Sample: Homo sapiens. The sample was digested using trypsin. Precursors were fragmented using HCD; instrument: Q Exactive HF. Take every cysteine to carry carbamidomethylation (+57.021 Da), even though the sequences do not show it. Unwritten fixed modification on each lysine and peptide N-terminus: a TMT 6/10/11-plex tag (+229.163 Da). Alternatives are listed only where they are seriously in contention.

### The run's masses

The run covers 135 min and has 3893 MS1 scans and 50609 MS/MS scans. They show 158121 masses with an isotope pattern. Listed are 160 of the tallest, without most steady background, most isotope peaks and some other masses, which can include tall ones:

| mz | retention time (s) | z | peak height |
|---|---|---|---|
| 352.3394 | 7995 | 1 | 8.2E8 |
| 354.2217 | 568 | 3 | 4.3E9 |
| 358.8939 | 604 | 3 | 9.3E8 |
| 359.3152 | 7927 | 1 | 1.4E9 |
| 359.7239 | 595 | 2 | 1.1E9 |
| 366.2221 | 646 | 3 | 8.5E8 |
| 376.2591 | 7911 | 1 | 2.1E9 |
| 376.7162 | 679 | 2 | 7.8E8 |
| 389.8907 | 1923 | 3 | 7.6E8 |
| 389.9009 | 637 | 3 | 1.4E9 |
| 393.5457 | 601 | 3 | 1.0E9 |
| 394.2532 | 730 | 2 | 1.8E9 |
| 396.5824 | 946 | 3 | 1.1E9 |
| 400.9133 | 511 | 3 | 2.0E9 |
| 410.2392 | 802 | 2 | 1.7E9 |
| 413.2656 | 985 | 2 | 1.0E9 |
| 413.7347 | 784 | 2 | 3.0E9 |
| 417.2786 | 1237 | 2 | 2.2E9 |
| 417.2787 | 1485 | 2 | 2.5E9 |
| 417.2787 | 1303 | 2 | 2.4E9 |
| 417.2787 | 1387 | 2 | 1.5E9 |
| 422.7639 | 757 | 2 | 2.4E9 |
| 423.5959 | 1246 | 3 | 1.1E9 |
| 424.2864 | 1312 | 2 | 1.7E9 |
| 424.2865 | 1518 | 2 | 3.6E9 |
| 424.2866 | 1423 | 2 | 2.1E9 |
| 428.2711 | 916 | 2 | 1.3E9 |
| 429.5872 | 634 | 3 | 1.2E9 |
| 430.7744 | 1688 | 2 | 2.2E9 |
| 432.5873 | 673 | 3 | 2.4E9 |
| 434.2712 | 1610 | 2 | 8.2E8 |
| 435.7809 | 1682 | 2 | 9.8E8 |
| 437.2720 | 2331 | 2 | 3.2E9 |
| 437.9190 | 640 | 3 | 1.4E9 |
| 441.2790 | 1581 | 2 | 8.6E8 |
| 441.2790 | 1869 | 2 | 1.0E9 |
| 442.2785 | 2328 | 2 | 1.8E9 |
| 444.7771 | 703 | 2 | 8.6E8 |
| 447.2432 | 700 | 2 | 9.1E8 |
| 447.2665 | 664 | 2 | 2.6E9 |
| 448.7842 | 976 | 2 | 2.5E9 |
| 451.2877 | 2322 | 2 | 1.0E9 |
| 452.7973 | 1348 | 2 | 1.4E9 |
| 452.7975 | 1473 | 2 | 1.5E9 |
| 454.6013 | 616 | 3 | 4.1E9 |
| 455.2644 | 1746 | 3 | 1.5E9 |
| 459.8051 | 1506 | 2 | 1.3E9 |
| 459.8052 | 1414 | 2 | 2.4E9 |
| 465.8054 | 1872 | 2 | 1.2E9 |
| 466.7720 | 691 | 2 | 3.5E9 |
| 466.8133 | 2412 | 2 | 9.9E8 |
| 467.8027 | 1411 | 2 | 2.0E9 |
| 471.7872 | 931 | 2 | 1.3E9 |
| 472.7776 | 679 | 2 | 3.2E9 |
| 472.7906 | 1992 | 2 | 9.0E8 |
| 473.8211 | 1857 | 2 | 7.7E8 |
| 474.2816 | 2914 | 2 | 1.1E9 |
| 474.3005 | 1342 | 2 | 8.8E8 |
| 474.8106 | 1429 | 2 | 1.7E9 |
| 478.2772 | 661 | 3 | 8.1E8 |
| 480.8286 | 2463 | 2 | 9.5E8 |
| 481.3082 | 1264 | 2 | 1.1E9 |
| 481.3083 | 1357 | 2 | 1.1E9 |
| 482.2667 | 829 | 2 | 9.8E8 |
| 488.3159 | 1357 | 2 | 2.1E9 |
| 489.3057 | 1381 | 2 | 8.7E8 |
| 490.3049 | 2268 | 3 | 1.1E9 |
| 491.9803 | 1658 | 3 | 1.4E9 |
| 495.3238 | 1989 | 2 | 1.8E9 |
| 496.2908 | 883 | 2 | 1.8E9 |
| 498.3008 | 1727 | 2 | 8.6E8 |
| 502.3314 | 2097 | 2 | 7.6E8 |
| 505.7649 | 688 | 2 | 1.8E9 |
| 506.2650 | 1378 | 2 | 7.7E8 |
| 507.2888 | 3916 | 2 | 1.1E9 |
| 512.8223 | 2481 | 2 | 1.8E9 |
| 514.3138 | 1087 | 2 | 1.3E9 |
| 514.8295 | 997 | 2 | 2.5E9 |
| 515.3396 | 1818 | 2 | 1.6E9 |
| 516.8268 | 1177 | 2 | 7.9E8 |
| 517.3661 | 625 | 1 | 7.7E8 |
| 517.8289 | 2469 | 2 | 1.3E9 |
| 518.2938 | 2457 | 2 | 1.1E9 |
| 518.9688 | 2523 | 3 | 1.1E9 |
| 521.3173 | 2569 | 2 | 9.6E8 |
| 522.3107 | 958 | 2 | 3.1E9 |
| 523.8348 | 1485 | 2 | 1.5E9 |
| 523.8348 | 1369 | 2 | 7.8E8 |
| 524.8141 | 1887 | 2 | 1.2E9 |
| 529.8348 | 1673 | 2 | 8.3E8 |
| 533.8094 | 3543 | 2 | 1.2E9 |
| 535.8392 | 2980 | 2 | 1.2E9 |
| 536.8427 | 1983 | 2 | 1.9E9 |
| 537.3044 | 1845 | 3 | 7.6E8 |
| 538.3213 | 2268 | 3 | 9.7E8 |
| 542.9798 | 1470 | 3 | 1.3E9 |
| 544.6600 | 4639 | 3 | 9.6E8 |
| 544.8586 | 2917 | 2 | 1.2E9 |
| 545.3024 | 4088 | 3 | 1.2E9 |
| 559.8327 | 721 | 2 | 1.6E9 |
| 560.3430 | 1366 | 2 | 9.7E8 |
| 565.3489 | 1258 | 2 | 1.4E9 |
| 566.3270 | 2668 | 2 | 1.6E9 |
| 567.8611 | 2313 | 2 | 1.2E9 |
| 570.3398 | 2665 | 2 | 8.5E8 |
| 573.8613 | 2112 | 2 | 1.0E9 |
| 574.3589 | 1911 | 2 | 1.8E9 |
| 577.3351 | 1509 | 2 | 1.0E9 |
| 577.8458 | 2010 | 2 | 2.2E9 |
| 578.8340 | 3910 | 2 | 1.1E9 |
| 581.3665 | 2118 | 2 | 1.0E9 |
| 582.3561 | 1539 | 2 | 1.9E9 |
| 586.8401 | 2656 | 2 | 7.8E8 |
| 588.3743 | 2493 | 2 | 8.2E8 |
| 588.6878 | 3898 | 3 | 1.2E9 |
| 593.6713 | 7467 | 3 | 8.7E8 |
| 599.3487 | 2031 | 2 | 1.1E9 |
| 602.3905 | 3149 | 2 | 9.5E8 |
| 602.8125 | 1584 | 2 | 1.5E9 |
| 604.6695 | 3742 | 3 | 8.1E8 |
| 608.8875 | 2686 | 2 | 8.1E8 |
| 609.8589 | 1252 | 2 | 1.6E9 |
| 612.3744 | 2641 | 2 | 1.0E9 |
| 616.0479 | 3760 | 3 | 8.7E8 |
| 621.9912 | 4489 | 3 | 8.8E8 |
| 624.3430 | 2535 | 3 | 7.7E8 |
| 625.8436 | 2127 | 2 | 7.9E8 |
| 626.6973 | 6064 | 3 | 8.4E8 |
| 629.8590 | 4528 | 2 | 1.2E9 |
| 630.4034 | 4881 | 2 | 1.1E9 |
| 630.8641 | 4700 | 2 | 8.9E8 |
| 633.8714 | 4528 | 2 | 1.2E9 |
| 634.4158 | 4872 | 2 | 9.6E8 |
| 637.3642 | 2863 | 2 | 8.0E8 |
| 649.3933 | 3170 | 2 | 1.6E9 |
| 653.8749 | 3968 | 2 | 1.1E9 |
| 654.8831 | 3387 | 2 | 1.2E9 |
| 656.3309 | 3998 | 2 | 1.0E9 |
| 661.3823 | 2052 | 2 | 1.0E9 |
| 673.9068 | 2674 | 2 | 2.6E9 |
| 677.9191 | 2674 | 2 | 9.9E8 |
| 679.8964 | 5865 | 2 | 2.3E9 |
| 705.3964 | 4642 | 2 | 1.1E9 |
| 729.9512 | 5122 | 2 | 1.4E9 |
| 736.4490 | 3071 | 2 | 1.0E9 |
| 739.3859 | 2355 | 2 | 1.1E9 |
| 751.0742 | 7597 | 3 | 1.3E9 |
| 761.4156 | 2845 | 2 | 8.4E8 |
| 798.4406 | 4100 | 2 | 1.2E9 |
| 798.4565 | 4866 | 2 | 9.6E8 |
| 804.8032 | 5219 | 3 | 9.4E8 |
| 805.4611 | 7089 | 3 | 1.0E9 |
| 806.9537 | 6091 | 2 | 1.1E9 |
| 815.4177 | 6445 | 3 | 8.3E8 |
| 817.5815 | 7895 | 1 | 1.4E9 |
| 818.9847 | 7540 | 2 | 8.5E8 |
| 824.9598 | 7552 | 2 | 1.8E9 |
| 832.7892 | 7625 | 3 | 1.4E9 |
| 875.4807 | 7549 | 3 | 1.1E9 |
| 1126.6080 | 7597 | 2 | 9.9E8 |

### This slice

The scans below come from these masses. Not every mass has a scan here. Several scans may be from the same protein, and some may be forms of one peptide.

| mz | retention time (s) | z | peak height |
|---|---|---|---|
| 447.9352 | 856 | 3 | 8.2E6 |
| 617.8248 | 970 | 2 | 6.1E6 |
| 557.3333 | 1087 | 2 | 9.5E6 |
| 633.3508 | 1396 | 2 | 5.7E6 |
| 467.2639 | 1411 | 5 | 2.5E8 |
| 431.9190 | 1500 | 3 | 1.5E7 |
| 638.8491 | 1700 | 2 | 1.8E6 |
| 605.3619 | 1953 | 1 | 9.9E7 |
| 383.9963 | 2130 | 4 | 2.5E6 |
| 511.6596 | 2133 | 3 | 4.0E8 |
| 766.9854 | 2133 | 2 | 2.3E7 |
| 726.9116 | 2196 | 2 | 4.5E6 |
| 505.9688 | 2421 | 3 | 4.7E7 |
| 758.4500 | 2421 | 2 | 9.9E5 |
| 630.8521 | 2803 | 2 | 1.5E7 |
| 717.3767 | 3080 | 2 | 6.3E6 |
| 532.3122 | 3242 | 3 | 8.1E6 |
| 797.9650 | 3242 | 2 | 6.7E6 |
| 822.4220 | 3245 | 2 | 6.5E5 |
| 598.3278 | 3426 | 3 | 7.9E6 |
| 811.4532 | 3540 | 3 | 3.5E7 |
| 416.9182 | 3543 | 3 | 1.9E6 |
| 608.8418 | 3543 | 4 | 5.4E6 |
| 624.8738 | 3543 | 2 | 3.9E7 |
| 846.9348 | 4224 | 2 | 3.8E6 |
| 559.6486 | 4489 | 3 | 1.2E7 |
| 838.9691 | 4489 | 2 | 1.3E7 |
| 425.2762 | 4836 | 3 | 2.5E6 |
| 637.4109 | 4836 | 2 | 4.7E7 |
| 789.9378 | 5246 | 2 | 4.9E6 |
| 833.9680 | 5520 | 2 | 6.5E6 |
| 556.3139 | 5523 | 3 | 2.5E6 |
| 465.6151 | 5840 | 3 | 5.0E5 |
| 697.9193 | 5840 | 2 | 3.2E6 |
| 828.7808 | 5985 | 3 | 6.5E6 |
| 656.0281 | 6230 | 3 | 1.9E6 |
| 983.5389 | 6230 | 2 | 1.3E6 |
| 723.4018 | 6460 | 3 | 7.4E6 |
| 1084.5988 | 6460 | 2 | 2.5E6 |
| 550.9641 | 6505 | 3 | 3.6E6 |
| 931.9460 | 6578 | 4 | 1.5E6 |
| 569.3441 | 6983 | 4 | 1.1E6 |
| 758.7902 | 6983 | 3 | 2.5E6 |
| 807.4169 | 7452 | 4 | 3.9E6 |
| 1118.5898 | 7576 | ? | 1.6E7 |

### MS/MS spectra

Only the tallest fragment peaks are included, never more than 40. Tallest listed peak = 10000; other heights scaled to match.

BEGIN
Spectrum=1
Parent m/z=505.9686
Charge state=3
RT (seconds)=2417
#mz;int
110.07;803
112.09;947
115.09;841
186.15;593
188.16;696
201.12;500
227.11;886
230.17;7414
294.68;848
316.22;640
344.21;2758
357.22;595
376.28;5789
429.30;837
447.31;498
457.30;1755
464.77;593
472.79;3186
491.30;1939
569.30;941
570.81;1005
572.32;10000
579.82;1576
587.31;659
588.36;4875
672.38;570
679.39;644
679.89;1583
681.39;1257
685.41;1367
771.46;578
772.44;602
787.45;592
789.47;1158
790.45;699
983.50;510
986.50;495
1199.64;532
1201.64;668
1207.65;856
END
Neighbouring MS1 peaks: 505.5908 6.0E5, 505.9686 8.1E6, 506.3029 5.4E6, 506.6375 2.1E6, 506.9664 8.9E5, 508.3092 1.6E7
Putative IDs:
#1 NLDISRPDK	99%
Protein: Dolichyl-diphosphooligosaccharide--protein glycosyltransferase subunit STT3A (STT3A, P46977)
Fragment ions: 112.09 [imm(R-NH3)], 201.12 [int(IS)], 230.17 [intact tag], 294.68 [y3++], 316.22 [a1], 344.21 [b1], 357.22 [int(ISR)], 376.28 [y1], 429.30 [a2], 457.30 [b2], 464.77 [b6++], 472.79 [y6++], 491.30 [y2], 570.81 [b8++], 572.32 [b3], 588.36 [y3], 685.41 [b4], 772.44 [b5]

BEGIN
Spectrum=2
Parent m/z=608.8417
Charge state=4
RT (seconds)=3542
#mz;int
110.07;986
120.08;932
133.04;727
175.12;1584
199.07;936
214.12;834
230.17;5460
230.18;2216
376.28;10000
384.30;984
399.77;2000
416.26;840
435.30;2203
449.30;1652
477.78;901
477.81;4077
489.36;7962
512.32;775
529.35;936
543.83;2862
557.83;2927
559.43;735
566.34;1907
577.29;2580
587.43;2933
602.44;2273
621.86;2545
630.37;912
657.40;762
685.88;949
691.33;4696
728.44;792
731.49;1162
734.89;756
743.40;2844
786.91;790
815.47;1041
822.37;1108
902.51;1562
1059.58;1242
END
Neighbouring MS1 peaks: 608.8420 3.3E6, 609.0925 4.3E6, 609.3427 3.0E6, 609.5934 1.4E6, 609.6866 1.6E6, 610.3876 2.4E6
Putative IDs:
#1 KPNVGCQQDSEELLK	99%
Protein: Ubiquitin-like modifier-activating enzyme 6 (UBA6, A0AVT1)
Fragment ions: 133.04 [imm(C(cam))], 214.12 [int(NV)], 230.17 [intact tag], 376.28 [y1], 399.77 [b3++], 449.30 [b4++], 477.81 [b5++], 489.36 [y2], 557.83 [b6++], 559.43 [a1], 587.43 [b1], 602.44 [y3], 621.86 [b7++], 685.88 [b8++], 731.49 [y4], 734.89 [b9-NH3++], 743.40 [b9++], 786.91 [b10++]

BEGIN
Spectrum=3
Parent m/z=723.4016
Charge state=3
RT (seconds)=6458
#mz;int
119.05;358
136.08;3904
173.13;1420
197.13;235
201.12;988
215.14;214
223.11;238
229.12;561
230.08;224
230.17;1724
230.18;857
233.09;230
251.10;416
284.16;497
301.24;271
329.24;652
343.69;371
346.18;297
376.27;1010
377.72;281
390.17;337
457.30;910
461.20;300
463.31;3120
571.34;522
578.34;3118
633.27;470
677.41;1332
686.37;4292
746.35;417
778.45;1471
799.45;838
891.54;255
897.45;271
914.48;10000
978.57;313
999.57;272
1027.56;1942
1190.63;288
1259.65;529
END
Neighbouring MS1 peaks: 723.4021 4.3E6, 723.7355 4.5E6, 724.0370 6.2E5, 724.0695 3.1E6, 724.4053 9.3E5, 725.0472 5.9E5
Putative IDs:
#1 VQNDIDIYSLTVDSK	99%
Protein: Inter-alpha-trypsin inhibitor heavy chain H4 (ITIH4, Q3T052, Bos taurus), a common contaminant
Fragment ions: 136.08 [imm(Y)], 173.13 [int(SL-CO)], 197.13 [int(LT-H2O)], 201.12 [int(SL)], 215.14 [int(LT)], 223.11 [int(YS-CO)], 229.12 [int(DI)], 230.08 [int(ND)], 230.17 [intact tag], 233.09 [int(YS-H2O)], 251.10 [int(YS)], 301.24 [a1], 329.24 [b1], 376.27 [y1], 457.30 [b2], 463.31 [y2], 571.34 [b3], 578.34 [y3], 677.41 [y4], 686.37 [b4], 778.45 [y5], 799.45 [b5], 891.54 [y6], 897.45 [b6-NH3], 914.48 [b6], 978.57 [y7], 999.57 [a7], 1027.56 [b7], 1190.63 [b8], 1259.65 [b9-H2O]

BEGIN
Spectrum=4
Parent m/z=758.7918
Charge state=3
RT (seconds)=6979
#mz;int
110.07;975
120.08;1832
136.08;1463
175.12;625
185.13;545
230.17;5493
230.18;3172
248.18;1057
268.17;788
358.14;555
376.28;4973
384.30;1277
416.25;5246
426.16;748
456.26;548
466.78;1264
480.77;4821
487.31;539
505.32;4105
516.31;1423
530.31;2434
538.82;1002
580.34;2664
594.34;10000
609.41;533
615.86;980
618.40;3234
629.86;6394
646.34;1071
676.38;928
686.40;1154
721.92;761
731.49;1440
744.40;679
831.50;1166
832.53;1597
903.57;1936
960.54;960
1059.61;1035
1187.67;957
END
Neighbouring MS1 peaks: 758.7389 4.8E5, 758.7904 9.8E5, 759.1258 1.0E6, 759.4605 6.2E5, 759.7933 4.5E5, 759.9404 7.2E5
Putative IDs:
#1 KEDEVQAIATLIEK	99%
Protein: Coiled-coil domain-containing protein 43 (CCDC43, Q96MW1)
Fragment ions: 185.13 [int(AI)], 230.17 [intact tag], 376.28 [y1], 416.25 [b3++], 480.77 [b4++], 487.31 [y2-H2O], 505.32 [y2], 530.31 [b5++], 594.34 [b6++], 618.40 [y3], 629.86 [b7++], 686.40 [b8++], 721.92 [b9++], 731.49 [y4], 831.50 [b3], 832.53 [y5], 903.57 [y6], 960.54 [b4], 1059.61 [b5], 1187.67 [b6]

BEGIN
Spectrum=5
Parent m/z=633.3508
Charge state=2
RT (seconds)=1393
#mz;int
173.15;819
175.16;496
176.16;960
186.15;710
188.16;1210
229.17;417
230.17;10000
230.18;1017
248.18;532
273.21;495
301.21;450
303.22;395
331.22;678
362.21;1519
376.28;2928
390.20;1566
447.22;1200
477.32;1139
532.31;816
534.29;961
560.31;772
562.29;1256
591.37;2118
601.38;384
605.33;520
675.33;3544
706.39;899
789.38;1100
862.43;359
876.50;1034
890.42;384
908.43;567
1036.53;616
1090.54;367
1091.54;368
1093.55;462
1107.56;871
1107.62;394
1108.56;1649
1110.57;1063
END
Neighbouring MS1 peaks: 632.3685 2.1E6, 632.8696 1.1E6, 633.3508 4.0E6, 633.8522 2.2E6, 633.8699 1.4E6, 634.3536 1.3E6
Putative IDs:
#1 CGLDNTK	99%
Protein: Cytoskeleton-associated protein 5 (CKAP5, Q14008)
Fragment ions: 230.17 [intact tag], 362.21 [a1], 376.28 [y1], 390.20 [b1], 447.22 [b2], 477.32 [y2], 532.31 [a3], 560.31 [b3], 591.37 [y3], 675.33 [b4], 706.39 [y4], 789.38 [b5], 862.43 [a6], 876.50 [y6], 890.42 [b6]

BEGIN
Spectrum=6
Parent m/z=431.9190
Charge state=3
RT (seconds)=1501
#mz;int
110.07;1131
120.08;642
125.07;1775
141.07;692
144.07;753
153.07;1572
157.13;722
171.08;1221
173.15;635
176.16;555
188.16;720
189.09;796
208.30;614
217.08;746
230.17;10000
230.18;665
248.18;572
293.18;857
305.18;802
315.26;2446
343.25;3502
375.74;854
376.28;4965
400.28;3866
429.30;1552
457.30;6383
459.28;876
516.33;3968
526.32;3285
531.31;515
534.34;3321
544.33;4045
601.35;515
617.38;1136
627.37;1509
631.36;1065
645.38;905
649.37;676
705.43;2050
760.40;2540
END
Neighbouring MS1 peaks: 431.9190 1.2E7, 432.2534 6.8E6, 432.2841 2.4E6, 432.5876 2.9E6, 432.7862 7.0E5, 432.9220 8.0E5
Putative IDs:
#1 IGGSTDTGK	99%
Protein: Dolichyl-diphosphooligosaccharide--protein glycosyltransferase subunit STT3A (STT3A, P46977)
Fragment ions: 171.08 [int(ST-H2O)], 189.09 [int(ST)], 217.08 [int(TD)], 230.17 [intact tag], 315.26 [a1], 343.25 [b1], 376.28 [y1], 400.28 [b2], 429.30 [a3], 457.30 [b3], 516.33 [y3-H2O], 526.32 [b4-H2O], 534.34 [y3], 544.33 [b4], 617.38 [a5], 627.37 [b5-H2O], 631.36 [y4-H2O], 645.38 [b5], 649.37 [y4], 760.40 [b6]

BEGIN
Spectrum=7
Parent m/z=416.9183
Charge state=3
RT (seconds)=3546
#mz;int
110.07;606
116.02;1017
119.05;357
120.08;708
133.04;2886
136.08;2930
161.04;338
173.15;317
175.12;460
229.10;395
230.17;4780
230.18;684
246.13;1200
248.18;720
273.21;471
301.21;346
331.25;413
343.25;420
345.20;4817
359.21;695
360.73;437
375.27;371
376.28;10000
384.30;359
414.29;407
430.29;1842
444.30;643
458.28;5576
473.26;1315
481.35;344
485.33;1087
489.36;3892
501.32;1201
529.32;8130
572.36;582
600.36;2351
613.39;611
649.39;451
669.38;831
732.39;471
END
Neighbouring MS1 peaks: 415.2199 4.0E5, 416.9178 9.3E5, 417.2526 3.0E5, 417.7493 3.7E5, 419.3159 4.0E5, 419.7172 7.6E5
Putative IDs:
#1 DLAACIK	99%
Protein: Isocitrate dehydrogenase [NADP] cytoplasmic (IDH1, O75874)
Fragment ions: 133.04 [imm(C(cam))], 230.17 [intact tag], 345.20 [b1], 376.28 [y1], 430.29 [a2], 458.28 [b2], 489.36 [y2], 501.32 [a3], 529.32 [b3], 572.36 [a4], 600.36 [b4], 649.39 [y3]

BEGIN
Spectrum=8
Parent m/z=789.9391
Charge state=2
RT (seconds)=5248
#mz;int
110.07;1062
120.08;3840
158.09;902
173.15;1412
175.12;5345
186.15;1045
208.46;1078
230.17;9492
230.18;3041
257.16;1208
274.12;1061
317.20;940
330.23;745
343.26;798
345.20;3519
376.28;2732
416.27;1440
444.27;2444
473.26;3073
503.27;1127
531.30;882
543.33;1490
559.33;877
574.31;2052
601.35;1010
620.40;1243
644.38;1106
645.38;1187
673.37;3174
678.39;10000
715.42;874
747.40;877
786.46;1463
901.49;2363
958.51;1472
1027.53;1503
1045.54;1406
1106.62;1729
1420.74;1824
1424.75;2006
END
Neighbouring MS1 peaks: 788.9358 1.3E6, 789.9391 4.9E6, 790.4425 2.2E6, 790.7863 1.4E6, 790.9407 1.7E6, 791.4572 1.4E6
Putative IDs:
#1 QDTVIDGSFIVR	90%
#2 DQTVIDGSFIVR	5%
Protein: Inter-alpha-trypsin inhibitor heavy chain H4 (ITIH4, Q3T052, Bos taurus), a common contaminant
Fragment ions for the first candidate: 120.08 [imm(F)], 158.09 [y1-NH3], 175.12 [y1], 230.17 [intact tag], 257.16 [y2-NH3], 330.23 [a1], 473.26 [b2], 574.31 [b3], 645.38 [a4], 673.37 [b4], 678.39 [y6], 786.46 [b5], 901.49 [b6], 958.51 [b7], 1027.53 [b8-H2O], 1045.54 [b8], 1106.62 [y10]
Another precursor seems to contribute: DVVTAAGDMLK [z=2] - 376.28 [y1], 444.27 [b2], 543.33 [b3], 620.40 [y3], 644.38 [b4], 715.42 [b5]

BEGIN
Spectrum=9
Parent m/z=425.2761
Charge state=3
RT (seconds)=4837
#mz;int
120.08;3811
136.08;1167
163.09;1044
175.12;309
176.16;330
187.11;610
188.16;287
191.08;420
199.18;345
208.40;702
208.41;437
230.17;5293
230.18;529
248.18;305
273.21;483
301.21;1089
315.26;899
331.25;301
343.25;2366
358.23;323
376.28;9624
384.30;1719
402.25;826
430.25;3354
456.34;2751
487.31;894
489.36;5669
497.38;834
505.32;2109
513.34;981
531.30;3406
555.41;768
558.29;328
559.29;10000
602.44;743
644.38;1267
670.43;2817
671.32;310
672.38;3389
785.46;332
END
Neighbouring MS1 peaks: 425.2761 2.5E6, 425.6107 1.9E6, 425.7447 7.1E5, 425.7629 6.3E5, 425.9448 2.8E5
Putative IDs:
#1 AEELLLK	90%
#2 AEELILK	5%
#3 AEEILIK	5%
Protein: Caspase-6 (CASP6, P55212) (or a close relative)
Fragment ions for the first candidate: 230.17 [intact tag], 273.21 [a1], 301.21 [b1], 376.28 [y1], 402.25 [a2], 430.25 [b2], 487.31 [y6++], 489.36 [y2], 531.30 [a3], 559.29 [b3], 602.44 [y3], 644.38 [a4], 672.38 [b4], 785.46 [b5]

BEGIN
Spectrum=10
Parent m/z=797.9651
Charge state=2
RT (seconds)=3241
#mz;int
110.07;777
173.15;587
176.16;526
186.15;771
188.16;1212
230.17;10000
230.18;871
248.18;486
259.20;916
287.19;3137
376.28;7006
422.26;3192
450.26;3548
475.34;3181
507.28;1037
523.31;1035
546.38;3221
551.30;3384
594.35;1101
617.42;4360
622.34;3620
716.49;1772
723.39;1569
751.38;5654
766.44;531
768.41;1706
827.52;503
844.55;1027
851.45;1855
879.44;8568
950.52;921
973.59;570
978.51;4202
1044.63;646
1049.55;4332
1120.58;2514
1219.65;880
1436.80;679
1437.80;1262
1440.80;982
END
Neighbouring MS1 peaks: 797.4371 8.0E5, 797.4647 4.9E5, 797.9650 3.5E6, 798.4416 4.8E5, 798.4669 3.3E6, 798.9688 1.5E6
Putative IDs:
#1 GYTAEQVAAVK	99%
Protein: DnaJ homolog subfamily B member 12 (DNAJB12, Q9NXW2)
Fragment ions: 230.17 [intact tag], 259.20 [a1], 287.19 [b1], 376.28 [y1], 422.26 [a2], 450.26 [b2], 475.34 [y2], 523.31 [a3], 546.38 [y3], 551.30 [b3], 594.35 [a4], 617.42 [y4], 622.34 [b4], 716.49 [y5], 723.39 [a5], 751.38 [b5], 827.52 [y6-NH3], 844.55 [y6], 851.45 [a6], 879.44 [b6], 950.52 [a7], 973.59 [y7], 978.51 [b7], 1044.63 [y8], 1049.55 [b8], 1120.58 [b9], 1219.65 [b10]

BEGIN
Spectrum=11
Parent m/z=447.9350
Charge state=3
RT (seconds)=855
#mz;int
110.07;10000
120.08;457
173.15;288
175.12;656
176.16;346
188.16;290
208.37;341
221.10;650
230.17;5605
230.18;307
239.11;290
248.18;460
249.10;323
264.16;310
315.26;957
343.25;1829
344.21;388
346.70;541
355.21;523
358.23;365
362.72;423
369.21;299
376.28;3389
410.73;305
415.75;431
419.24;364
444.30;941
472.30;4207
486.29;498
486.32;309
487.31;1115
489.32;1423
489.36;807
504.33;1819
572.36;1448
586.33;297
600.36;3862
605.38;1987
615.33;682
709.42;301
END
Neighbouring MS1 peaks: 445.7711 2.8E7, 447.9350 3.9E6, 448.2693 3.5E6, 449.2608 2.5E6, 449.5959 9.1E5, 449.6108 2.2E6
Putative IDs:
#1 LEQHTQK	99%
Protein: Vesicle transport protein USE1 (USE1, Q9NZ43)
Fragment ions: 110.07 [imm(H)], 221.10 [int(HT-H2O)], 230.17 [intact tag], 239.11 [int(HT)], 315.26 [a1], 343.25 [b1], 362.72 [y4-H2O++], 369.21 [b4++], 376.28 [y1], 410.73 [b5-H2O++], 444.30 [a2], 472.30 [b2], 486.32 [y2-H2O], 487.31 [y2-NH3], 504.33 [y2], 572.36 [a3], 600.36 [b3], 605.38 [y3]

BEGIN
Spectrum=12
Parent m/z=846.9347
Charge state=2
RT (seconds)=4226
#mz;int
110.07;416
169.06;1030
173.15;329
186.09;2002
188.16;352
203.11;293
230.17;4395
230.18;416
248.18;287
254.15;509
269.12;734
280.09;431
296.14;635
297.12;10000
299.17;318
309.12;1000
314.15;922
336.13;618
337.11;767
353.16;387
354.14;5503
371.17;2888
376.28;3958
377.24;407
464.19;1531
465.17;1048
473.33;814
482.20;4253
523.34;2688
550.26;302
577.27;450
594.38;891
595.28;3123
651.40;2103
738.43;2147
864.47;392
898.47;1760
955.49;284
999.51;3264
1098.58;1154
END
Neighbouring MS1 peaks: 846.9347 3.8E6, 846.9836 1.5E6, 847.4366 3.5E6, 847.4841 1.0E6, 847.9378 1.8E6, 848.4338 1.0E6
Putative IDs: none found

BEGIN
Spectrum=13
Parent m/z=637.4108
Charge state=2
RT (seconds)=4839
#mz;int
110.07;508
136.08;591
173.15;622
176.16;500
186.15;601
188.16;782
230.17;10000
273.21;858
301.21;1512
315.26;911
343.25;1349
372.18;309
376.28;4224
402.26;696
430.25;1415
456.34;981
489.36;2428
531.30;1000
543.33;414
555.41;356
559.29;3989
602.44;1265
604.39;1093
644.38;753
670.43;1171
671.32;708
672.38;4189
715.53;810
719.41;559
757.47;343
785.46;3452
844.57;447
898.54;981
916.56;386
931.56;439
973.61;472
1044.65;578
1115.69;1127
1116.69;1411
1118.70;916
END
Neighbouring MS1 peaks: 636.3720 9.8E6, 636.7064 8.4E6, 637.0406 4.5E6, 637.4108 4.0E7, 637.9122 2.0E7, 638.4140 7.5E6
Same neutral mass as scan 9, in a different charge state and at about the same time. Recurring here: that scan's b1, b2, b3, b4, b5, y1, y2 and y3.
Putative IDs:
#1 AEELLLK	90%
#2 AEELILK	5%
#3 AEEILIK	5%
Protein: Caspase-6 (CASP6, P55212) (or a close relative)
Fragment ions for the first candidate: 230.17 [intact tag], 273.21 [a1], 301.21 [b1], 372.18 [int(EEL)], 376.28 [y1], 402.26 [a2], 430.25 [b2], 489.36 [y2], 531.30 [a3], 559.29 [b3], 602.44 [y3], 644.38 [a4], 672.38 [b4], 715.53 [y4], 757.47 [a5], 785.46 [b5], 844.57 [y5], 898.54 [b6], 973.61 [y6]

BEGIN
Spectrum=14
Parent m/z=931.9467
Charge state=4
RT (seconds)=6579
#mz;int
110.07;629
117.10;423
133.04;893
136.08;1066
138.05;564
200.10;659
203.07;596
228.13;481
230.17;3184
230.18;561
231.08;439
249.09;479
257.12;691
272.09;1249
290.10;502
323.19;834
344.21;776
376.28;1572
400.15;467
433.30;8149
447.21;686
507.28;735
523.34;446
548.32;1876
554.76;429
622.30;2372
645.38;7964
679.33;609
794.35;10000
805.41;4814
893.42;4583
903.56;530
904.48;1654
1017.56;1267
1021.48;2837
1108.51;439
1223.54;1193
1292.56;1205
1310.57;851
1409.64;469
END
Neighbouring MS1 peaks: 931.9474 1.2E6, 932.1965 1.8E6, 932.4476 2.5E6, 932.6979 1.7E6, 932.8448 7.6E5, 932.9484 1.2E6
Putative IDs:
#1 NYDGDVQSDSVAQGYGSLGMM[Oxidation]TSVLVCPDGK	50%
#2 NYDGDVQSDSVAQGYGSLGM[Oxidation]MTSVLVCPDGK	45%
Protein: Isocitrate dehydrogenase [NADP] cytoplasmic (IDH1, O75874)
Fragment ions for the first candidate: 133.04 [imm(C(cam))], 136.08 [imm(Y)], 200.10 [int(AQ)], 203.07 [int(SD)], 228.13 [int(VQ)], 230.17 [intact tag], 231.08 [int(M[Oxidation]T-H2O)], 249.09 [int(M[Oxidation]T)], 257.12 [int(AQG)], 272.09 [int(SDS-H2O)], 290.10 [int(SDS)], 323.19 [y4++], 344.21 [b1], 376.28 [y1], 433.30 [y2], 507.28 [b2], 548.32 [y3], 622.30 [b3], 645.38 [y4], 679.33 [b4], 794.35 [b5], 805.41 [y5], 893.42 [b6], 904.48 [y6], 1017.56 [y7], 1021.48 [b7], 1108.51 [b8], 1223.54 [b9], 1292.56 [b10-H2O], 1310.57 [b10], 1409.64 [b11]

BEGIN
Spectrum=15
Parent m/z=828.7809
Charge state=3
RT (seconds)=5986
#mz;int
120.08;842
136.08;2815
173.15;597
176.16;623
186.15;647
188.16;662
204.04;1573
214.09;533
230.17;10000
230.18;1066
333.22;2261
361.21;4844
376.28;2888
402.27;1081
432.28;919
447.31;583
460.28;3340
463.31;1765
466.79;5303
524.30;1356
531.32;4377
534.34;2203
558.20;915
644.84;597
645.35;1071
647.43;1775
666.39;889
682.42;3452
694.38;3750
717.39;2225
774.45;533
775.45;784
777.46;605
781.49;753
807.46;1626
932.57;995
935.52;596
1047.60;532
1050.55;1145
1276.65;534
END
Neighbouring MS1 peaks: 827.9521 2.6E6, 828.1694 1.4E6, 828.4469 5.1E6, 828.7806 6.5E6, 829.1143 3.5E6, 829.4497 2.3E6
Putative IDs: no peptide assigned

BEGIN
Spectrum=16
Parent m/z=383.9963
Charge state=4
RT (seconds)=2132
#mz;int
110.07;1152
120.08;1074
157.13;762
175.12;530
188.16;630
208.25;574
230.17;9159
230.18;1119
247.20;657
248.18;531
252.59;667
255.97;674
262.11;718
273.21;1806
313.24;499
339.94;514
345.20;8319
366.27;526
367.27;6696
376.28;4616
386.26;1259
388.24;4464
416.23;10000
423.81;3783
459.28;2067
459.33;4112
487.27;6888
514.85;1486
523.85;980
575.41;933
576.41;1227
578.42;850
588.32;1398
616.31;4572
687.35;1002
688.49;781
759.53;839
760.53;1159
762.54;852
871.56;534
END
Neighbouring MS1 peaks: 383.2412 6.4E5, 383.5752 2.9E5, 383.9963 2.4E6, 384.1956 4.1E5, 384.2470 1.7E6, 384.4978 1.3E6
Putative IDs:
#1 DAAEAIKK	99%
Protein: Isocitrate dehydrogenase [NADP] cytoplasmic (IDH1, O75874)
Fragment ions: 230.17 [intact tag], 345.20 [b1], 367.27 [y2++], 376.28 [y1], 388.24 [a2], 416.23 [b2], 423.81 [y3++], 459.28 [a3], 459.33 [y4++], 487.27 [b3], 514.85 [y5-H2O++], 523.85 [y5++], 588.32 [a4], 616.31 [b4], 687.35 [b5]

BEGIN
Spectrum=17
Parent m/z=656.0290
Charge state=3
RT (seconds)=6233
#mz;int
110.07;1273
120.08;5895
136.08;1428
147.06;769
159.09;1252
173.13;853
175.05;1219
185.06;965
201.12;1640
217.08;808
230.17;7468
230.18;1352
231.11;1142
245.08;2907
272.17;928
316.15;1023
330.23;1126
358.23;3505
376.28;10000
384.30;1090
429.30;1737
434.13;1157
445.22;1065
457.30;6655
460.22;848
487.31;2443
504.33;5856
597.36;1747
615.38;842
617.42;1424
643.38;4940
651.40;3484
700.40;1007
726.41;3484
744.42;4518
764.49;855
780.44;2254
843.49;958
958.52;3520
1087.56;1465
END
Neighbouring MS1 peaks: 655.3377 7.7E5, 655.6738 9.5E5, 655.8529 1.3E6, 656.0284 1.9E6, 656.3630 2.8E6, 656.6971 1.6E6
Putative IDs:
#1 GAVWTVDEVEFQK	99%
Protein: Forkhead box protein P1 (FOXP1, Q9H334)
Fragment ions: 120.08 [imm(F)], 159.09 [imm(W)], 173.13 [int(TV-CO)], 201.12 [int(TV)], 217.08 [int(DE-CO)], 230.17 [intact tag], 245.08 [int(DE)], 316.15 [int(TVD)], 330.23 [a2], 358.23 [b2], 376.28 [y1], 429.30 [a3], 457.30 [b3], 487.31 [y2-NH3], 504.33 [y2], 615.38 [a4], 643.38 [b4], 651.40 [y3], 726.41 [b5-H2O], 744.42 [b5], 780.44 [y4], 843.49 [b6], 958.52 [b7], 1087.56 [b8]

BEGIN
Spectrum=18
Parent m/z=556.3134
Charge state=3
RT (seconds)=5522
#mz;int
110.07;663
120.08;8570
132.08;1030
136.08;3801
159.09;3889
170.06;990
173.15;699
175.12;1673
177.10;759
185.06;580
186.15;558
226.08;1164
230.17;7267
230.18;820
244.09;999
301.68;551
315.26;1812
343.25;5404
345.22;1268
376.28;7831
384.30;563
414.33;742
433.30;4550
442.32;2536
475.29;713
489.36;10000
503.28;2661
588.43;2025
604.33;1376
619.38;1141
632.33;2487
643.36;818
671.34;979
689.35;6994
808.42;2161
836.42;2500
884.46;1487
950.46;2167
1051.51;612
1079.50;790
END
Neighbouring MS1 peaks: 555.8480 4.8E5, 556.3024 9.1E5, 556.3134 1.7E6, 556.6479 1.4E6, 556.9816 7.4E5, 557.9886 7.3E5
Putative IDs:
#1 LCEGFNEVLK	99%
Protein: Coiled-coil-helix-coiled-coil-helix domain-containing protein 2 (CHCHD2, Q9Y6H1)
Fragment ions: 120.08 [imm(F)], 226.08 [int(NE-H2O)], 230.17 [intact tag], 244.09 [int(NE)], 315.26 [a1], 343.25 [b1], 376.28 [y1], 475.29 [a2], 489.36 [y2], 503.28 [b2], 588.43 [y3], 604.33 [a3], 632.33 [b3], 671.34 [b4-H2O], 689.35 [b4], 808.42 [a5], 836.42 [b5], 950.46 [b6], 1051.51 [a7], 1079.50 [b7]

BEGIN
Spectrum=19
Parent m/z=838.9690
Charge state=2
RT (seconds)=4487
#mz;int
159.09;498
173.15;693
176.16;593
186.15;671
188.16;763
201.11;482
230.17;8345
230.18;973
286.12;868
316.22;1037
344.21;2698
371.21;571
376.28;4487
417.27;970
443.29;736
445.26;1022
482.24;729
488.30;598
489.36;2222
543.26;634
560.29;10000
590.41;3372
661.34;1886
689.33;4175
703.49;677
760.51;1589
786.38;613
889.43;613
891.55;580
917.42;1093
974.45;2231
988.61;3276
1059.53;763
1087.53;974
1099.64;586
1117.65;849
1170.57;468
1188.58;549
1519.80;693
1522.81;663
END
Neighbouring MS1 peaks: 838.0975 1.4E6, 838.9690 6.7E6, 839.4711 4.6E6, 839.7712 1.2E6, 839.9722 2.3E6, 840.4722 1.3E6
Putative IDs:
#1 NTDEPMGITLK	99%
Protein: Peripheral plasma membrane protein CASK (CASK, O14936)
Fragment ions: 230.17 [intact tag], 286.12 [int(PMG)], 316.22 [a1], 344.21 [b1], 376.28 [y1], 417.27 [a2], 445.26 [b2], 489.36 [y2], 543.26 [b3-NH3], 560.29 [b3], 590.41 [y3], 661.34 [a4], 689.33 [b4], 703.49 [y4], 760.51 [y5], 786.38 [b5], 889.43 [a6], 891.55 [y6], 917.42 [b6], 974.45 [b7], 988.61 [y7], 1059.53 [a8], 1087.53 [b8], 1099.64 [y8-H2O], 1117.65 [y8], 1170.57 [b9-H2O], 1188.58 [b9]

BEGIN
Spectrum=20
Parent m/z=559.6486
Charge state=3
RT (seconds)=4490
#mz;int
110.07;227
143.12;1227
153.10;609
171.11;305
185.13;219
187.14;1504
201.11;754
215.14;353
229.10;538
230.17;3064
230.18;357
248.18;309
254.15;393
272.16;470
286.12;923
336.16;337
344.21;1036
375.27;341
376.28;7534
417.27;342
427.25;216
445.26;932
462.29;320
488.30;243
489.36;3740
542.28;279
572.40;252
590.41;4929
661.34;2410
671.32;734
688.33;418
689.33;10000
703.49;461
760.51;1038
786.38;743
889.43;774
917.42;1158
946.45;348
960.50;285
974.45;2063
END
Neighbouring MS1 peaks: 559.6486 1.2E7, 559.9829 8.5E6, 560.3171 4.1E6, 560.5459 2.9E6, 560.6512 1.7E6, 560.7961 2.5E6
Same neutral mass as scan 19, at another charge and at about the same time. Recurring here: that scan's b5, b6, b7, y1, y2, y3, y4 and y5.
Putative IDs:
#1 NTDEPMGITLK	99%
Protein: Peripheral plasma membrane protein CASK (CASK, O14936)
Fragment ions: 143.12 [int(GI-CO)], 171.11 [int(GI)], 187.14 [int(IT-CO)], 201.11 [int(PM-CO)], 215.14 [int(IT)], 229.10 [int(PM)], 230.17 [intact tag], 254.15 [int(GIT-H2O)], 272.16 [int(GIT)], 286.12 [int(PMG)], 344.21 [b1], 376.28 [y1], 417.27 [a2], 427.25 [b2-H2O], 445.26 [b2], 489.36 [y2], 542.28 [b3-H2O], 572.40 [y3-H2O], 590.41 [y3], 661.34 [a4], 671.32 [b4-H2O], 689.33 [b4], 703.49 [y4], 760.51 [y5], 786.38 [b5], 889.43 [a6], 917.42 [b6], 946.45 [a7], 974.45 [b7]

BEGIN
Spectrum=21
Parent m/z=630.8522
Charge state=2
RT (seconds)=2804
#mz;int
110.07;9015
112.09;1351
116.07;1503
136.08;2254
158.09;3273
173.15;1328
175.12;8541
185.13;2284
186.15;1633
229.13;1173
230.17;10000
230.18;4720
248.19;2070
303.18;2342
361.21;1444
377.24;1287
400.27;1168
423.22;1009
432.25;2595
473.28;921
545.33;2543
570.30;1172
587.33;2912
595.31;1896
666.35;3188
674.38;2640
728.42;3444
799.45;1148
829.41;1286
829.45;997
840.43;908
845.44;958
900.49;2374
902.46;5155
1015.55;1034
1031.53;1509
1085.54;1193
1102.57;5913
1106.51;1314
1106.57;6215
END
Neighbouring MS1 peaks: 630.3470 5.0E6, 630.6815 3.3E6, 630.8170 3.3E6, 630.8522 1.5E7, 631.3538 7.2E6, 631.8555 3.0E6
Putative IDs:
#1 MALENGGLAR	99%
Protein: Inter-alpha-trypsin inhibitor heavy chain H4 (ITIH4, Q3T052, Bos taurus), a common contaminant
Fragment ions: 112.09 [imm(R-NH3)], 158.09 [y1-NH3], 175.12 [y1], 229.13 [y2-NH3], 230.17 [intact tag], 361.21 [b1], 432.25 [b2], 473.28 [y5], 545.33 [b3], 570.30 [y6-NH3], 587.33 [y6], 674.38 [b4], 829.45 [y8], 845.44 [b6], 900.49 [y9], 902.46 [b7], 1015.55 [b8]

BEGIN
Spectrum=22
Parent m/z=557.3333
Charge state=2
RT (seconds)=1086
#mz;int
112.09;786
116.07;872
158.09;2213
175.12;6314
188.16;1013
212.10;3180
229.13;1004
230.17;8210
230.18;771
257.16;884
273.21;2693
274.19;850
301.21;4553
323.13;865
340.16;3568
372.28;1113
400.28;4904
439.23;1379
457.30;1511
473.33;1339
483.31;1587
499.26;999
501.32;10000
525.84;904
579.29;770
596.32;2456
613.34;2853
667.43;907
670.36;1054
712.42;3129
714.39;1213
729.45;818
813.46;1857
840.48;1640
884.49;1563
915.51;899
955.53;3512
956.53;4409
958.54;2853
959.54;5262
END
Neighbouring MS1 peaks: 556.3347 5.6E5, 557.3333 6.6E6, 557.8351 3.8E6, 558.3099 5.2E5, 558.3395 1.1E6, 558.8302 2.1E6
Putative IDs:
#1 AVTPNQVR	99%
Protein: [F-actin]-monooxygenase MICAL1 (MICAL1, Q8TDZ2)
Fragment ions: 112.09 [imm(R-NH3)], 158.09 [y1-NH3], 175.12 [y1], 212.10 [int(PN)], 230.17 [intact tag], 257.16 [y2-NH3], 273.21 [a1], 274.19 [y2], 301.21 [b1], 340.16 [int(PNQ)], 372.28 [a2], 400.28 [b2], 439.23 [int(PNQV)], 473.33 [a3], 483.31 [b3-H2O], 499.26 [y4-NH3], 501.32 [b3], 596.32 [y5-NH3], 613.34 [y5], 712.42 [b5], 714.39 [y6], 813.46 [y7], 840.48 [b6]

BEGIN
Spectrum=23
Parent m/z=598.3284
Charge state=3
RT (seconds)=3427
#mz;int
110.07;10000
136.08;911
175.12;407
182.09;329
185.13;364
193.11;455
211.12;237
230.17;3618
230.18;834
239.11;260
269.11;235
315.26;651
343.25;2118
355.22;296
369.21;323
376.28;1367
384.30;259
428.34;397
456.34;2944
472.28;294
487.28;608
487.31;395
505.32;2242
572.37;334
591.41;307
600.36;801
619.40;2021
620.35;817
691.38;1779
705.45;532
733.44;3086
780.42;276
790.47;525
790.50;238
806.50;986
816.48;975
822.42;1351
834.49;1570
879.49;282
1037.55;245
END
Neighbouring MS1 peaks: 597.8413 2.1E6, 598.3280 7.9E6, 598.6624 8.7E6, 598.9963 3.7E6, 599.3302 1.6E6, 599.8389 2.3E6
Putative IDs:
#1 LIYNTHMADEK	99%
Protein: Cytoskeleton-associated protein 5 (CKAP5, Q14008)
Fragment ions: 110.07 [imm(H)], 136.08 [imm(Y)], 211.12 [int(TH-CO)], 230.17 [intact tag], 239.11 [int(TH)], 269.11 [int(HM)], 315.26 [a1], 343.25 [b1], 376.28 [y1], 428.34 [a2], 456.34 [b2], 487.31 [y2-H2O], 505.32 [y2], 591.41 [a3], 619.40 [b3], 620.35 [y3], 691.38 [y4], 705.45 [a4], 733.44 [b4], 806.50 [a5], 816.48 [b5-H2O], 822.42 [y5], 834.49 [b5]

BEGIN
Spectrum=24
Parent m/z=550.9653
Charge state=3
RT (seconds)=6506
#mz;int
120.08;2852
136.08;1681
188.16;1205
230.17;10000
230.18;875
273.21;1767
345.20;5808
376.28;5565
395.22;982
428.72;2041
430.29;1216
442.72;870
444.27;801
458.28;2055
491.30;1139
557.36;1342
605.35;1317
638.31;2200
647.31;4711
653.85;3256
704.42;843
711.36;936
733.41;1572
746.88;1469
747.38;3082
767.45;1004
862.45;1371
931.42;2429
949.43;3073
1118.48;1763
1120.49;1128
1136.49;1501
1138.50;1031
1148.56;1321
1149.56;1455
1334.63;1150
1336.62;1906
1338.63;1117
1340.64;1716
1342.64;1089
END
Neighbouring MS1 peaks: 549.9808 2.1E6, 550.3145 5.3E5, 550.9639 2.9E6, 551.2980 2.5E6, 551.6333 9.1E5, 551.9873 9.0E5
Putative IDs:
#1 DIFQEIYDK and a sodium ion in place of a proton (+21.982 Da), position not fixed by the fragments	90%
Protein: Isocitrate dehydrogenase [NADP] cytoplasmic (IDH1, O75874)
Fragment ions: 120.08 [imm(F)], 136.08 [imm(Y)], 230.17 [intact tag], 345.20 [b1], 376.28 [y1], 430.29 [a2], 458.28 [b2], 491.30 [y2], 605.35 [b3], 653.85 [y8++], 733.41 [b4], 767.45 [y4]

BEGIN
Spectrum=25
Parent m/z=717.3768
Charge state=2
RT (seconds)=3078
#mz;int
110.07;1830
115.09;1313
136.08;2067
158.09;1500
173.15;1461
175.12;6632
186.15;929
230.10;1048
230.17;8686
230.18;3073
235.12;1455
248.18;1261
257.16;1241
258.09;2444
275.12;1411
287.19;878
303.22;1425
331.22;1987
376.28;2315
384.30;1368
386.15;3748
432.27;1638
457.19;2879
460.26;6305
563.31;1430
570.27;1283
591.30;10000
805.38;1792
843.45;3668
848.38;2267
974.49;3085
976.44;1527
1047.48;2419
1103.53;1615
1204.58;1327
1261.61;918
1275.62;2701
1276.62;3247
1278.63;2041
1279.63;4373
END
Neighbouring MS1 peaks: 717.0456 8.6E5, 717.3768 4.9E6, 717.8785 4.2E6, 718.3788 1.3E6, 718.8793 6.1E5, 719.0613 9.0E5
Putative IDs:
#1 TEMPCQALVR	99%
Protein: Cytoskeleton-associated protein 5 (CKAP5, Q14008)
Fragment ions: 158.09 [y1-NH3], 175.12 [y1], 230.10 [int(PC-CO)], 230.17 [intact tag], 257.16 [y2-NH3], 258.09 [int(PC)], 303.22 [a1], 331.22 [b1], 386.15 [int(PCQ)], 432.27 [a2], 457.19 [int(PCQA)], 460.26 [b2], 563.31 [a3], 570.27 [int(PCQAL)], 591.30 [b3], 843.45 [y7], 848.38 [b5], 974.49 [y8], 976.44 [b6], 1047.48 [b7], 1103.53 [y9]

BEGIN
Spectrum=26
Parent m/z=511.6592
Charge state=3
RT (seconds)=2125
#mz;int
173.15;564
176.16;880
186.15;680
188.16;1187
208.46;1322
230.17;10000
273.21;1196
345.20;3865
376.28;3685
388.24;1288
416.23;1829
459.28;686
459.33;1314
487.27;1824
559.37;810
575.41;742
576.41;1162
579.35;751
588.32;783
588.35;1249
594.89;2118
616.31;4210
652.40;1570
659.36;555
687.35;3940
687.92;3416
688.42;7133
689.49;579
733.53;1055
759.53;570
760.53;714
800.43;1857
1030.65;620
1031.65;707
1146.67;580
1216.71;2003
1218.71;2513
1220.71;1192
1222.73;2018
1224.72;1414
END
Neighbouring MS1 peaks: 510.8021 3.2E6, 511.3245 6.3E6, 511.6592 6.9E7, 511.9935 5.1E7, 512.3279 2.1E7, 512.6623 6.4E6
The same neutral mass as scan 16, at another charge and at about the same time. Recurring here: scan 16's b1, b2, b3, b4, b5, y1 and y4++.
Putative IDs:
#1 DAAEAIKK	99%
Protein: Isocitrate dehydrogenase [NADP] cytoplasmic (IDH1, O75874)
Fragment ions: 230.17 [intact tag], 345.20 [b1], 376.28 [y1], 388.24 [a2], 416.23 [b2], 459.28 [a3], 459.33 [y4++], 487.27 [b3], 559.37 [y6++], 579.35 [b7++], 588.32 [a4], 594.89 [y7++], 616.31 [b4], 659.36 [a5], 687.35 [b5], 733.53 [y2], 800.43 [b6]

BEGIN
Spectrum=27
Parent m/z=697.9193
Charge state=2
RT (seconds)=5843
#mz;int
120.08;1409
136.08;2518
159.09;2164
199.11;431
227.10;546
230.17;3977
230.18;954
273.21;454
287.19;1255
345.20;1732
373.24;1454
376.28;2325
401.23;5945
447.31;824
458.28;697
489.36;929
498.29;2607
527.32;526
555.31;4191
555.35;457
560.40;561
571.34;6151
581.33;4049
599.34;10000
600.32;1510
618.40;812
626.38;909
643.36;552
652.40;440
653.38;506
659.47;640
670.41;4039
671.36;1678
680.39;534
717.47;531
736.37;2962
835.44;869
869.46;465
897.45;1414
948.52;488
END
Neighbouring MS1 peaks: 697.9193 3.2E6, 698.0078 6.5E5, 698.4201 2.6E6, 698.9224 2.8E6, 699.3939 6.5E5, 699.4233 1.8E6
Putative IDs:
#1 DLYDVLAK	99%
Protein: [F-actin]-monooxygenase MICAL1 (MICAL1, Q8TDZ2)
Fragment ions: 136.08 [imm(Y)], 230.17 [intact tag], 345.20 [b1], 376.28 [y1], 447.31 [y2], 458.28 [b2], 560.40 [y3], 659.47 [y4], 736.37 [b4], 835.44 [b5], 948.52 [b6]

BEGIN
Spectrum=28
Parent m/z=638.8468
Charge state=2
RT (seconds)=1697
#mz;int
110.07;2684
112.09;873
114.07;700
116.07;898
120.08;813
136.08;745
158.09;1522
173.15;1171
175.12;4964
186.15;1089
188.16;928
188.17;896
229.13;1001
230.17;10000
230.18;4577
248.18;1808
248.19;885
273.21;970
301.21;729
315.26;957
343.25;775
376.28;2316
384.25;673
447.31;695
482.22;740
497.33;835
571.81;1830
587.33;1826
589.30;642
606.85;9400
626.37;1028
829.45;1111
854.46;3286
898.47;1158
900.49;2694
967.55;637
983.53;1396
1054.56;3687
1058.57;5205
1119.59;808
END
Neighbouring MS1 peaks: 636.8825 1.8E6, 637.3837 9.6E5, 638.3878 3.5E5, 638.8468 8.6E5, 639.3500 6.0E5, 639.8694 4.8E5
Compared with scan 21, the neutral mass is about 15.99 Da heavier. Recurring here: that scan's y1, y6, y8 and y9.
Putative IDs:
#1 M[Oxidation]ALENGGLAR	90%
Protein: Inter-alpha-trypsin inhibitor heavy chain H4 (ITIH4, Q3T052, Bos taurus), a common contaminant
Fragment ions: 112.09 [imm(R-NH3)], 158.09 [y1-NH3], 175.12 [y1], 229.13 [y2-NH3], 230.17 [intact tag], 384.25 [b2-CH4SO], 497.33 [b3-CH4SO], 587.33 [y6], 606.85 [precursor-CH4SO++], 626.37 [b4-CH4SO], 829.45 [y8], 854.46 [b7-CH4SO], 900.49 [y9], 967.55 [b8-CH4SO]

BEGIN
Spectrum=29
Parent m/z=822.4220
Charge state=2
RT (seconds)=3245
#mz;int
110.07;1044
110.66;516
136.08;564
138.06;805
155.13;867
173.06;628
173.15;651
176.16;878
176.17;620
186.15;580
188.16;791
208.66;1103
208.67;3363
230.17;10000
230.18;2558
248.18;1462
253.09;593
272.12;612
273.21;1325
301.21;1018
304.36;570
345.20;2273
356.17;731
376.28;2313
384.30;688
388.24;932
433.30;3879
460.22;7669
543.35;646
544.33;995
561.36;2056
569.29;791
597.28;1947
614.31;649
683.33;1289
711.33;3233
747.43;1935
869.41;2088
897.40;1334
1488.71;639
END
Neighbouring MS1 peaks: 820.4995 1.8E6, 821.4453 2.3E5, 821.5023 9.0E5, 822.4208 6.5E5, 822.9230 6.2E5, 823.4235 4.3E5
Putative IDs:
#1 DDHNWWQGK	99%
Protein: Peripheral plasma membrane protein CASK (CASK, O14936)
Fragment ions: 110.07 [imm(H)], 230.17 [intact tag], 253.09 [int(DH)], 345.20 [b1], 356.17 [b4++], 376.28 [y1], 433.30 [y2], 460.22 [b2], 543.35 [y3-H2O], 544.33 [y3-NH3], 561.36 [y3], 569.29 [a3], 597.28 [b3], 683.33 [a4], 711.33 [b4], 747.43 [y4], 869.41 [a5], 897.40 [b5]

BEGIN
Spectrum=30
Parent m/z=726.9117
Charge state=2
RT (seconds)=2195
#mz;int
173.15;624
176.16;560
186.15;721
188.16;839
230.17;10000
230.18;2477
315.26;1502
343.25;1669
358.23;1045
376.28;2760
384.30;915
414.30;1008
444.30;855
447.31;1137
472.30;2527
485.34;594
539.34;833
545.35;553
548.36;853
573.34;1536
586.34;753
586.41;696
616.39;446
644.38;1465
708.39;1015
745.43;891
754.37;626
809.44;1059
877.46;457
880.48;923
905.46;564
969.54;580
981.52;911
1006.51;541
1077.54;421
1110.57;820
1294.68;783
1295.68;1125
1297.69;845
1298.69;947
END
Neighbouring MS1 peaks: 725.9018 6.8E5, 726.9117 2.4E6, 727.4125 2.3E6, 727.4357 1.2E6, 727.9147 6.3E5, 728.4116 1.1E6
Putative IDs:
#1 LETATCTAK	99%
Protein: Probable phospholipid-transporting ATPase IIA (ATP9A, O75110)
Fragment ions: 230.17 [intact tag], 315.26 [a1], 343.25 [b1], 376.28 [y1], 444.30 [a2], 447.31 [y2], 472.30 [b2], 545.35 [a3], 548.36 [y3], 573.34 [b3], 616.39 [a4], 644.38 [b4], 708.39 [y4], 745.43 [b5], 809.44 [y5], 877.46 [a6], 880.48 [y6], 905.46 [b6], 981.52 [y7], 1006.51 [b7], 1077.54 [b8], 1110.57 [y8]

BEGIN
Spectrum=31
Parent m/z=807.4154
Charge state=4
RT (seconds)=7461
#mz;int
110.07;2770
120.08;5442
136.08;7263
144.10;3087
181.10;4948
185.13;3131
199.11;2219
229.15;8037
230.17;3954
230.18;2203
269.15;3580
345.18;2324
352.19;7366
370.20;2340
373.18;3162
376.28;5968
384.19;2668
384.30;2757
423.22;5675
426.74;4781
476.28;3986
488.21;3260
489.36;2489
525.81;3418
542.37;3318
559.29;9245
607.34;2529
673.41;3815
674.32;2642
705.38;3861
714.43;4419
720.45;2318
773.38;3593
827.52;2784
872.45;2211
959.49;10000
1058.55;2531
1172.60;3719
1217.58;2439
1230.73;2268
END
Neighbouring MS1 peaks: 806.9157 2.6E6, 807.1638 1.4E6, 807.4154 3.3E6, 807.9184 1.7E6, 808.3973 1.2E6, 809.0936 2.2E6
Putative IDs:
#1 VTDHLGVVYYVGDTFSEEYTGSSLK via the M+2 peak	90%
Protein: DnaJ homolog subfamily B member 12 (DNAJB12, Q9NXW2)
Fragment ions: 110.07 [imm(H)], 120.08 [imm(F)], 136.08 [imm(Y)], 230.17 [intact tag], 376.28 [y1], 426.74 [b6++], 476.28 [b7++], 489.36 [y2], 525.81 [b8++], 607.34 [b9++], 720.45 [y5]

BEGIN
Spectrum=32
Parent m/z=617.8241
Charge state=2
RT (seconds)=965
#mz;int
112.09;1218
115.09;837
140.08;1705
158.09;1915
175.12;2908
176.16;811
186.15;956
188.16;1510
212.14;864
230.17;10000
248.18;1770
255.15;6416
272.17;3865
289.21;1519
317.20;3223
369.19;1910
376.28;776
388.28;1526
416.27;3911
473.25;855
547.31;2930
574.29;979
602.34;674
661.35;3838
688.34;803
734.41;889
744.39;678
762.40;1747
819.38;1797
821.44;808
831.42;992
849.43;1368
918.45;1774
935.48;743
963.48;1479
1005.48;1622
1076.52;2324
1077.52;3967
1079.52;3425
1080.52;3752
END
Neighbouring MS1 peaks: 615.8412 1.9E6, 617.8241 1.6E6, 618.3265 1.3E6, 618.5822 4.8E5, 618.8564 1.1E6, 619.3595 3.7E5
Putative IDs:
#1 SVMNTSNPR	99%
Protein: Probable phospholipid-transporting ATPase IIA (ATP9A, O75110)
Fragment ions: 112.09 [imm(R-NH3)], 158.09 [y1-NH3], 175.12 [y1], 230.17 [intact tag], 255.15 [y2-NH3], 272.17 [y2], 289.21 [a1], 317.20 [b1], 369.19 [y3-NH3], 388.28 [a2], 416.27 [b2], 473.25 [y4], 547.31 [b3], 574.29 [y5], 661.35 [b4], 688.34 [y6], 734.41 [a5], 744.39 [b5-H2O], 762.40 [b5], 819.38 [y7], 821.44 [a6], 831.42 [b6-H2O], 849.43 [b6], 918.45 [y8], 935.48 [a7], 963.48 [b7]

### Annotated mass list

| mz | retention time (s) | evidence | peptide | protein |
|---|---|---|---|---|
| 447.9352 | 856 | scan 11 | LEQHTQK | USE1 |
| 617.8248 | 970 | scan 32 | SVMNTSNPR | ATP9A |
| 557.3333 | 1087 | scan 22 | AVTPNQVR | MICAL1 |
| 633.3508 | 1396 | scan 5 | CGLDNTK | CKAP5 |
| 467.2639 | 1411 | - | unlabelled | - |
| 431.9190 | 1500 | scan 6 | IGGSTDTGK | STT3A |
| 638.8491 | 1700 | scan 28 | M[Oxidation]ALENGGLAR | ITIH4 of Bos taurus, a contaminant |
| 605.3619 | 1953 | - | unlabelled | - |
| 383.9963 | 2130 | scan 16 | DAAEAIKK | IDH1 |
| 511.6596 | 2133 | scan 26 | DAAEAIKK | IDH1 |
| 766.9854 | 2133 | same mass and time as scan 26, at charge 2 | DAAEAIKK | IDH1 |
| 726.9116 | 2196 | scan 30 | LETATCTAK | ATP9A |
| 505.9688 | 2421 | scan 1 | NLDISRPDK | STT3A |
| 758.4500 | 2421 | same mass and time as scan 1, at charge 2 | NLDISRPDK | STT3A |
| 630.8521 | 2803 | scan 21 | MALENGGLAR | ITIH4 of Bos taurus, a contaminant |
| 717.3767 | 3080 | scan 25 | TEMPCQALVR | CKAP5 |
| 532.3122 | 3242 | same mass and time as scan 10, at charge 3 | GYTAEQVAAVK | DNAJB12 |
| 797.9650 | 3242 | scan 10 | GYTAEQVAAVK | DNAJB12 |
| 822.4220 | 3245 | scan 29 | DDHNWWQGK | CASK |
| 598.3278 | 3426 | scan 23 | LIYNTHMADEK | CKAP5 |
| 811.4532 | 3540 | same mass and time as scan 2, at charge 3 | KPNVGCQQDSEELLK | UBA6 |
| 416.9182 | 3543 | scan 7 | DLAACIK | IDH1 |
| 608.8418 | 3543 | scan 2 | KPNVGCQQDSEELLK | UBA6 |
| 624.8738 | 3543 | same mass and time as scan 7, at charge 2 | DLAACIK | IDH1 |
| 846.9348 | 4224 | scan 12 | unlabelled | - |
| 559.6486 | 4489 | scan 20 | NTDEPMGITLK | CASK |
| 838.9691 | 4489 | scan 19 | NTDEPMGITLK | CASK |
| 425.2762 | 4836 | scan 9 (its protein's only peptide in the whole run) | AEELLLK | CASP6 (or a close relative) (rests on one peptide) |
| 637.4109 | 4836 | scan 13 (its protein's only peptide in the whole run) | AEELLLK | CASP6 (or a close relative) (rests on one peptide) |
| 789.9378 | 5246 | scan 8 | QDTVIDGSFIVR | ITIH4 of Bos taurus, a contaminant |
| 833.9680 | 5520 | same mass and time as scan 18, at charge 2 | LCEGFNEVLK | CHCHD2 |
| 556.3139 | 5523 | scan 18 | LCEGFNEVLK | CHCHD2 |
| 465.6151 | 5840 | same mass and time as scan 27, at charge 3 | DLYDVLAK | MICAL1 |
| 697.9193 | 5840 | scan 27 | DLYDVLAK | MICAL1 |
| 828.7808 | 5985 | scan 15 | unlabelled | - |
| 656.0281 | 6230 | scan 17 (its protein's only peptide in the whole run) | GAVWTVDEVEFQK | FOXP1 (rests on one peptide) |
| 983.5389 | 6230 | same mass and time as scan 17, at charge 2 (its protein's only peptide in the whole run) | GAVWTVDEVEFQK | FOXP1 (rests on one peptide) |
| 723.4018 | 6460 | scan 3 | VQNDIDIYSLTVDSK | ITIH4 of Bos taurus, a contaminant |
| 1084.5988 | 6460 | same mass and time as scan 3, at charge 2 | VQNDIDIYSLTVDSK | ITIH4 of Bos taurus, a contaminant |
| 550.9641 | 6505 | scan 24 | DIFQEIYDK with a sodium ion in place of a proton (+21.982 Da); the site is not settled | IDH1 |
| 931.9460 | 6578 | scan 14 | NYDGDVQSDSVAQGYGSLGMM[Oxidation]TSVLVCPDGK (site uncertain) | IDH1 |
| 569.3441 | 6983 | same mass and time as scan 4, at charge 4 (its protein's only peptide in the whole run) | KEDEVQAIATLIEK | CCDC43 (rests on one peptide) |
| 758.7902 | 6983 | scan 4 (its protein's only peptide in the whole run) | KEDEVQAIATLIEK | CCDC43 (rests on one peptide) |
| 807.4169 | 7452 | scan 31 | VTDHLGVVYYVGDTFSEEYTGSSLK via the M+2 peak | DNAJB12 |
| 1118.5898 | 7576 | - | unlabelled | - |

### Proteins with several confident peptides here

- Scans 1 and 6: 2 peptides of Dolichyl-diphosphooligosaccharide--protein glycosyltransferase subunit STT3A (STT3A, P46977). These scans cover residues 432-440 and 602-610 of its 705 residues.
- Scans 3, 8, 21 and 28: 3 peptides of Inter-alpha-trypsin inhibitor heavy chain H4 (ITIH4, Q3T052, Bos taurus), a common contaminant. These scans cover residues 30-44, 230-241 and 430-439 of its 916 residues.
- Scans 5, 23 and 25: 3 peptides of Cytoskeleton-associated protein 5 (CKAP5, Q14008). These scans cover residues 633-642, 1594-1604 and 1946-1952 of its 2032 residues.
- Scans 7, 14, 16, 24 and 26: 4 peptides of Isocitrate dehydrogenase [NADP] cytoplasmic (IDH1, O75874). These scans cover residues 59-66, 225-233, 271-301 and 375-381 of its 414 residues.
- Scans 10 and 31: 2 peptides of DnaJ homolog subfamily B member 12 (DNAJB12, Q9NXW2). These scans cover residues 93-103 and 287-311 of its 375 residues.
- Scans 19, 20 and 29: 2 peptides of Peripheral plasma membrane protein CASK (CASK, O14936). These scans cover residues 496-506 and 652-660 of its 926 residues.
- Scans 22 and 27: 2 peptides of [F-actin]-monooxygenase MICAL1 (MICAL1, Q8TDZ2). These scans cover residues 473-488 of its 1067 residues.
- Scans 30 and 32: 2 peptides of Probable phospholipid-transporting ATPase IIA (ATP9A, O75110). These scans cover residues 282-290 and 681-689 of its 1047 residues.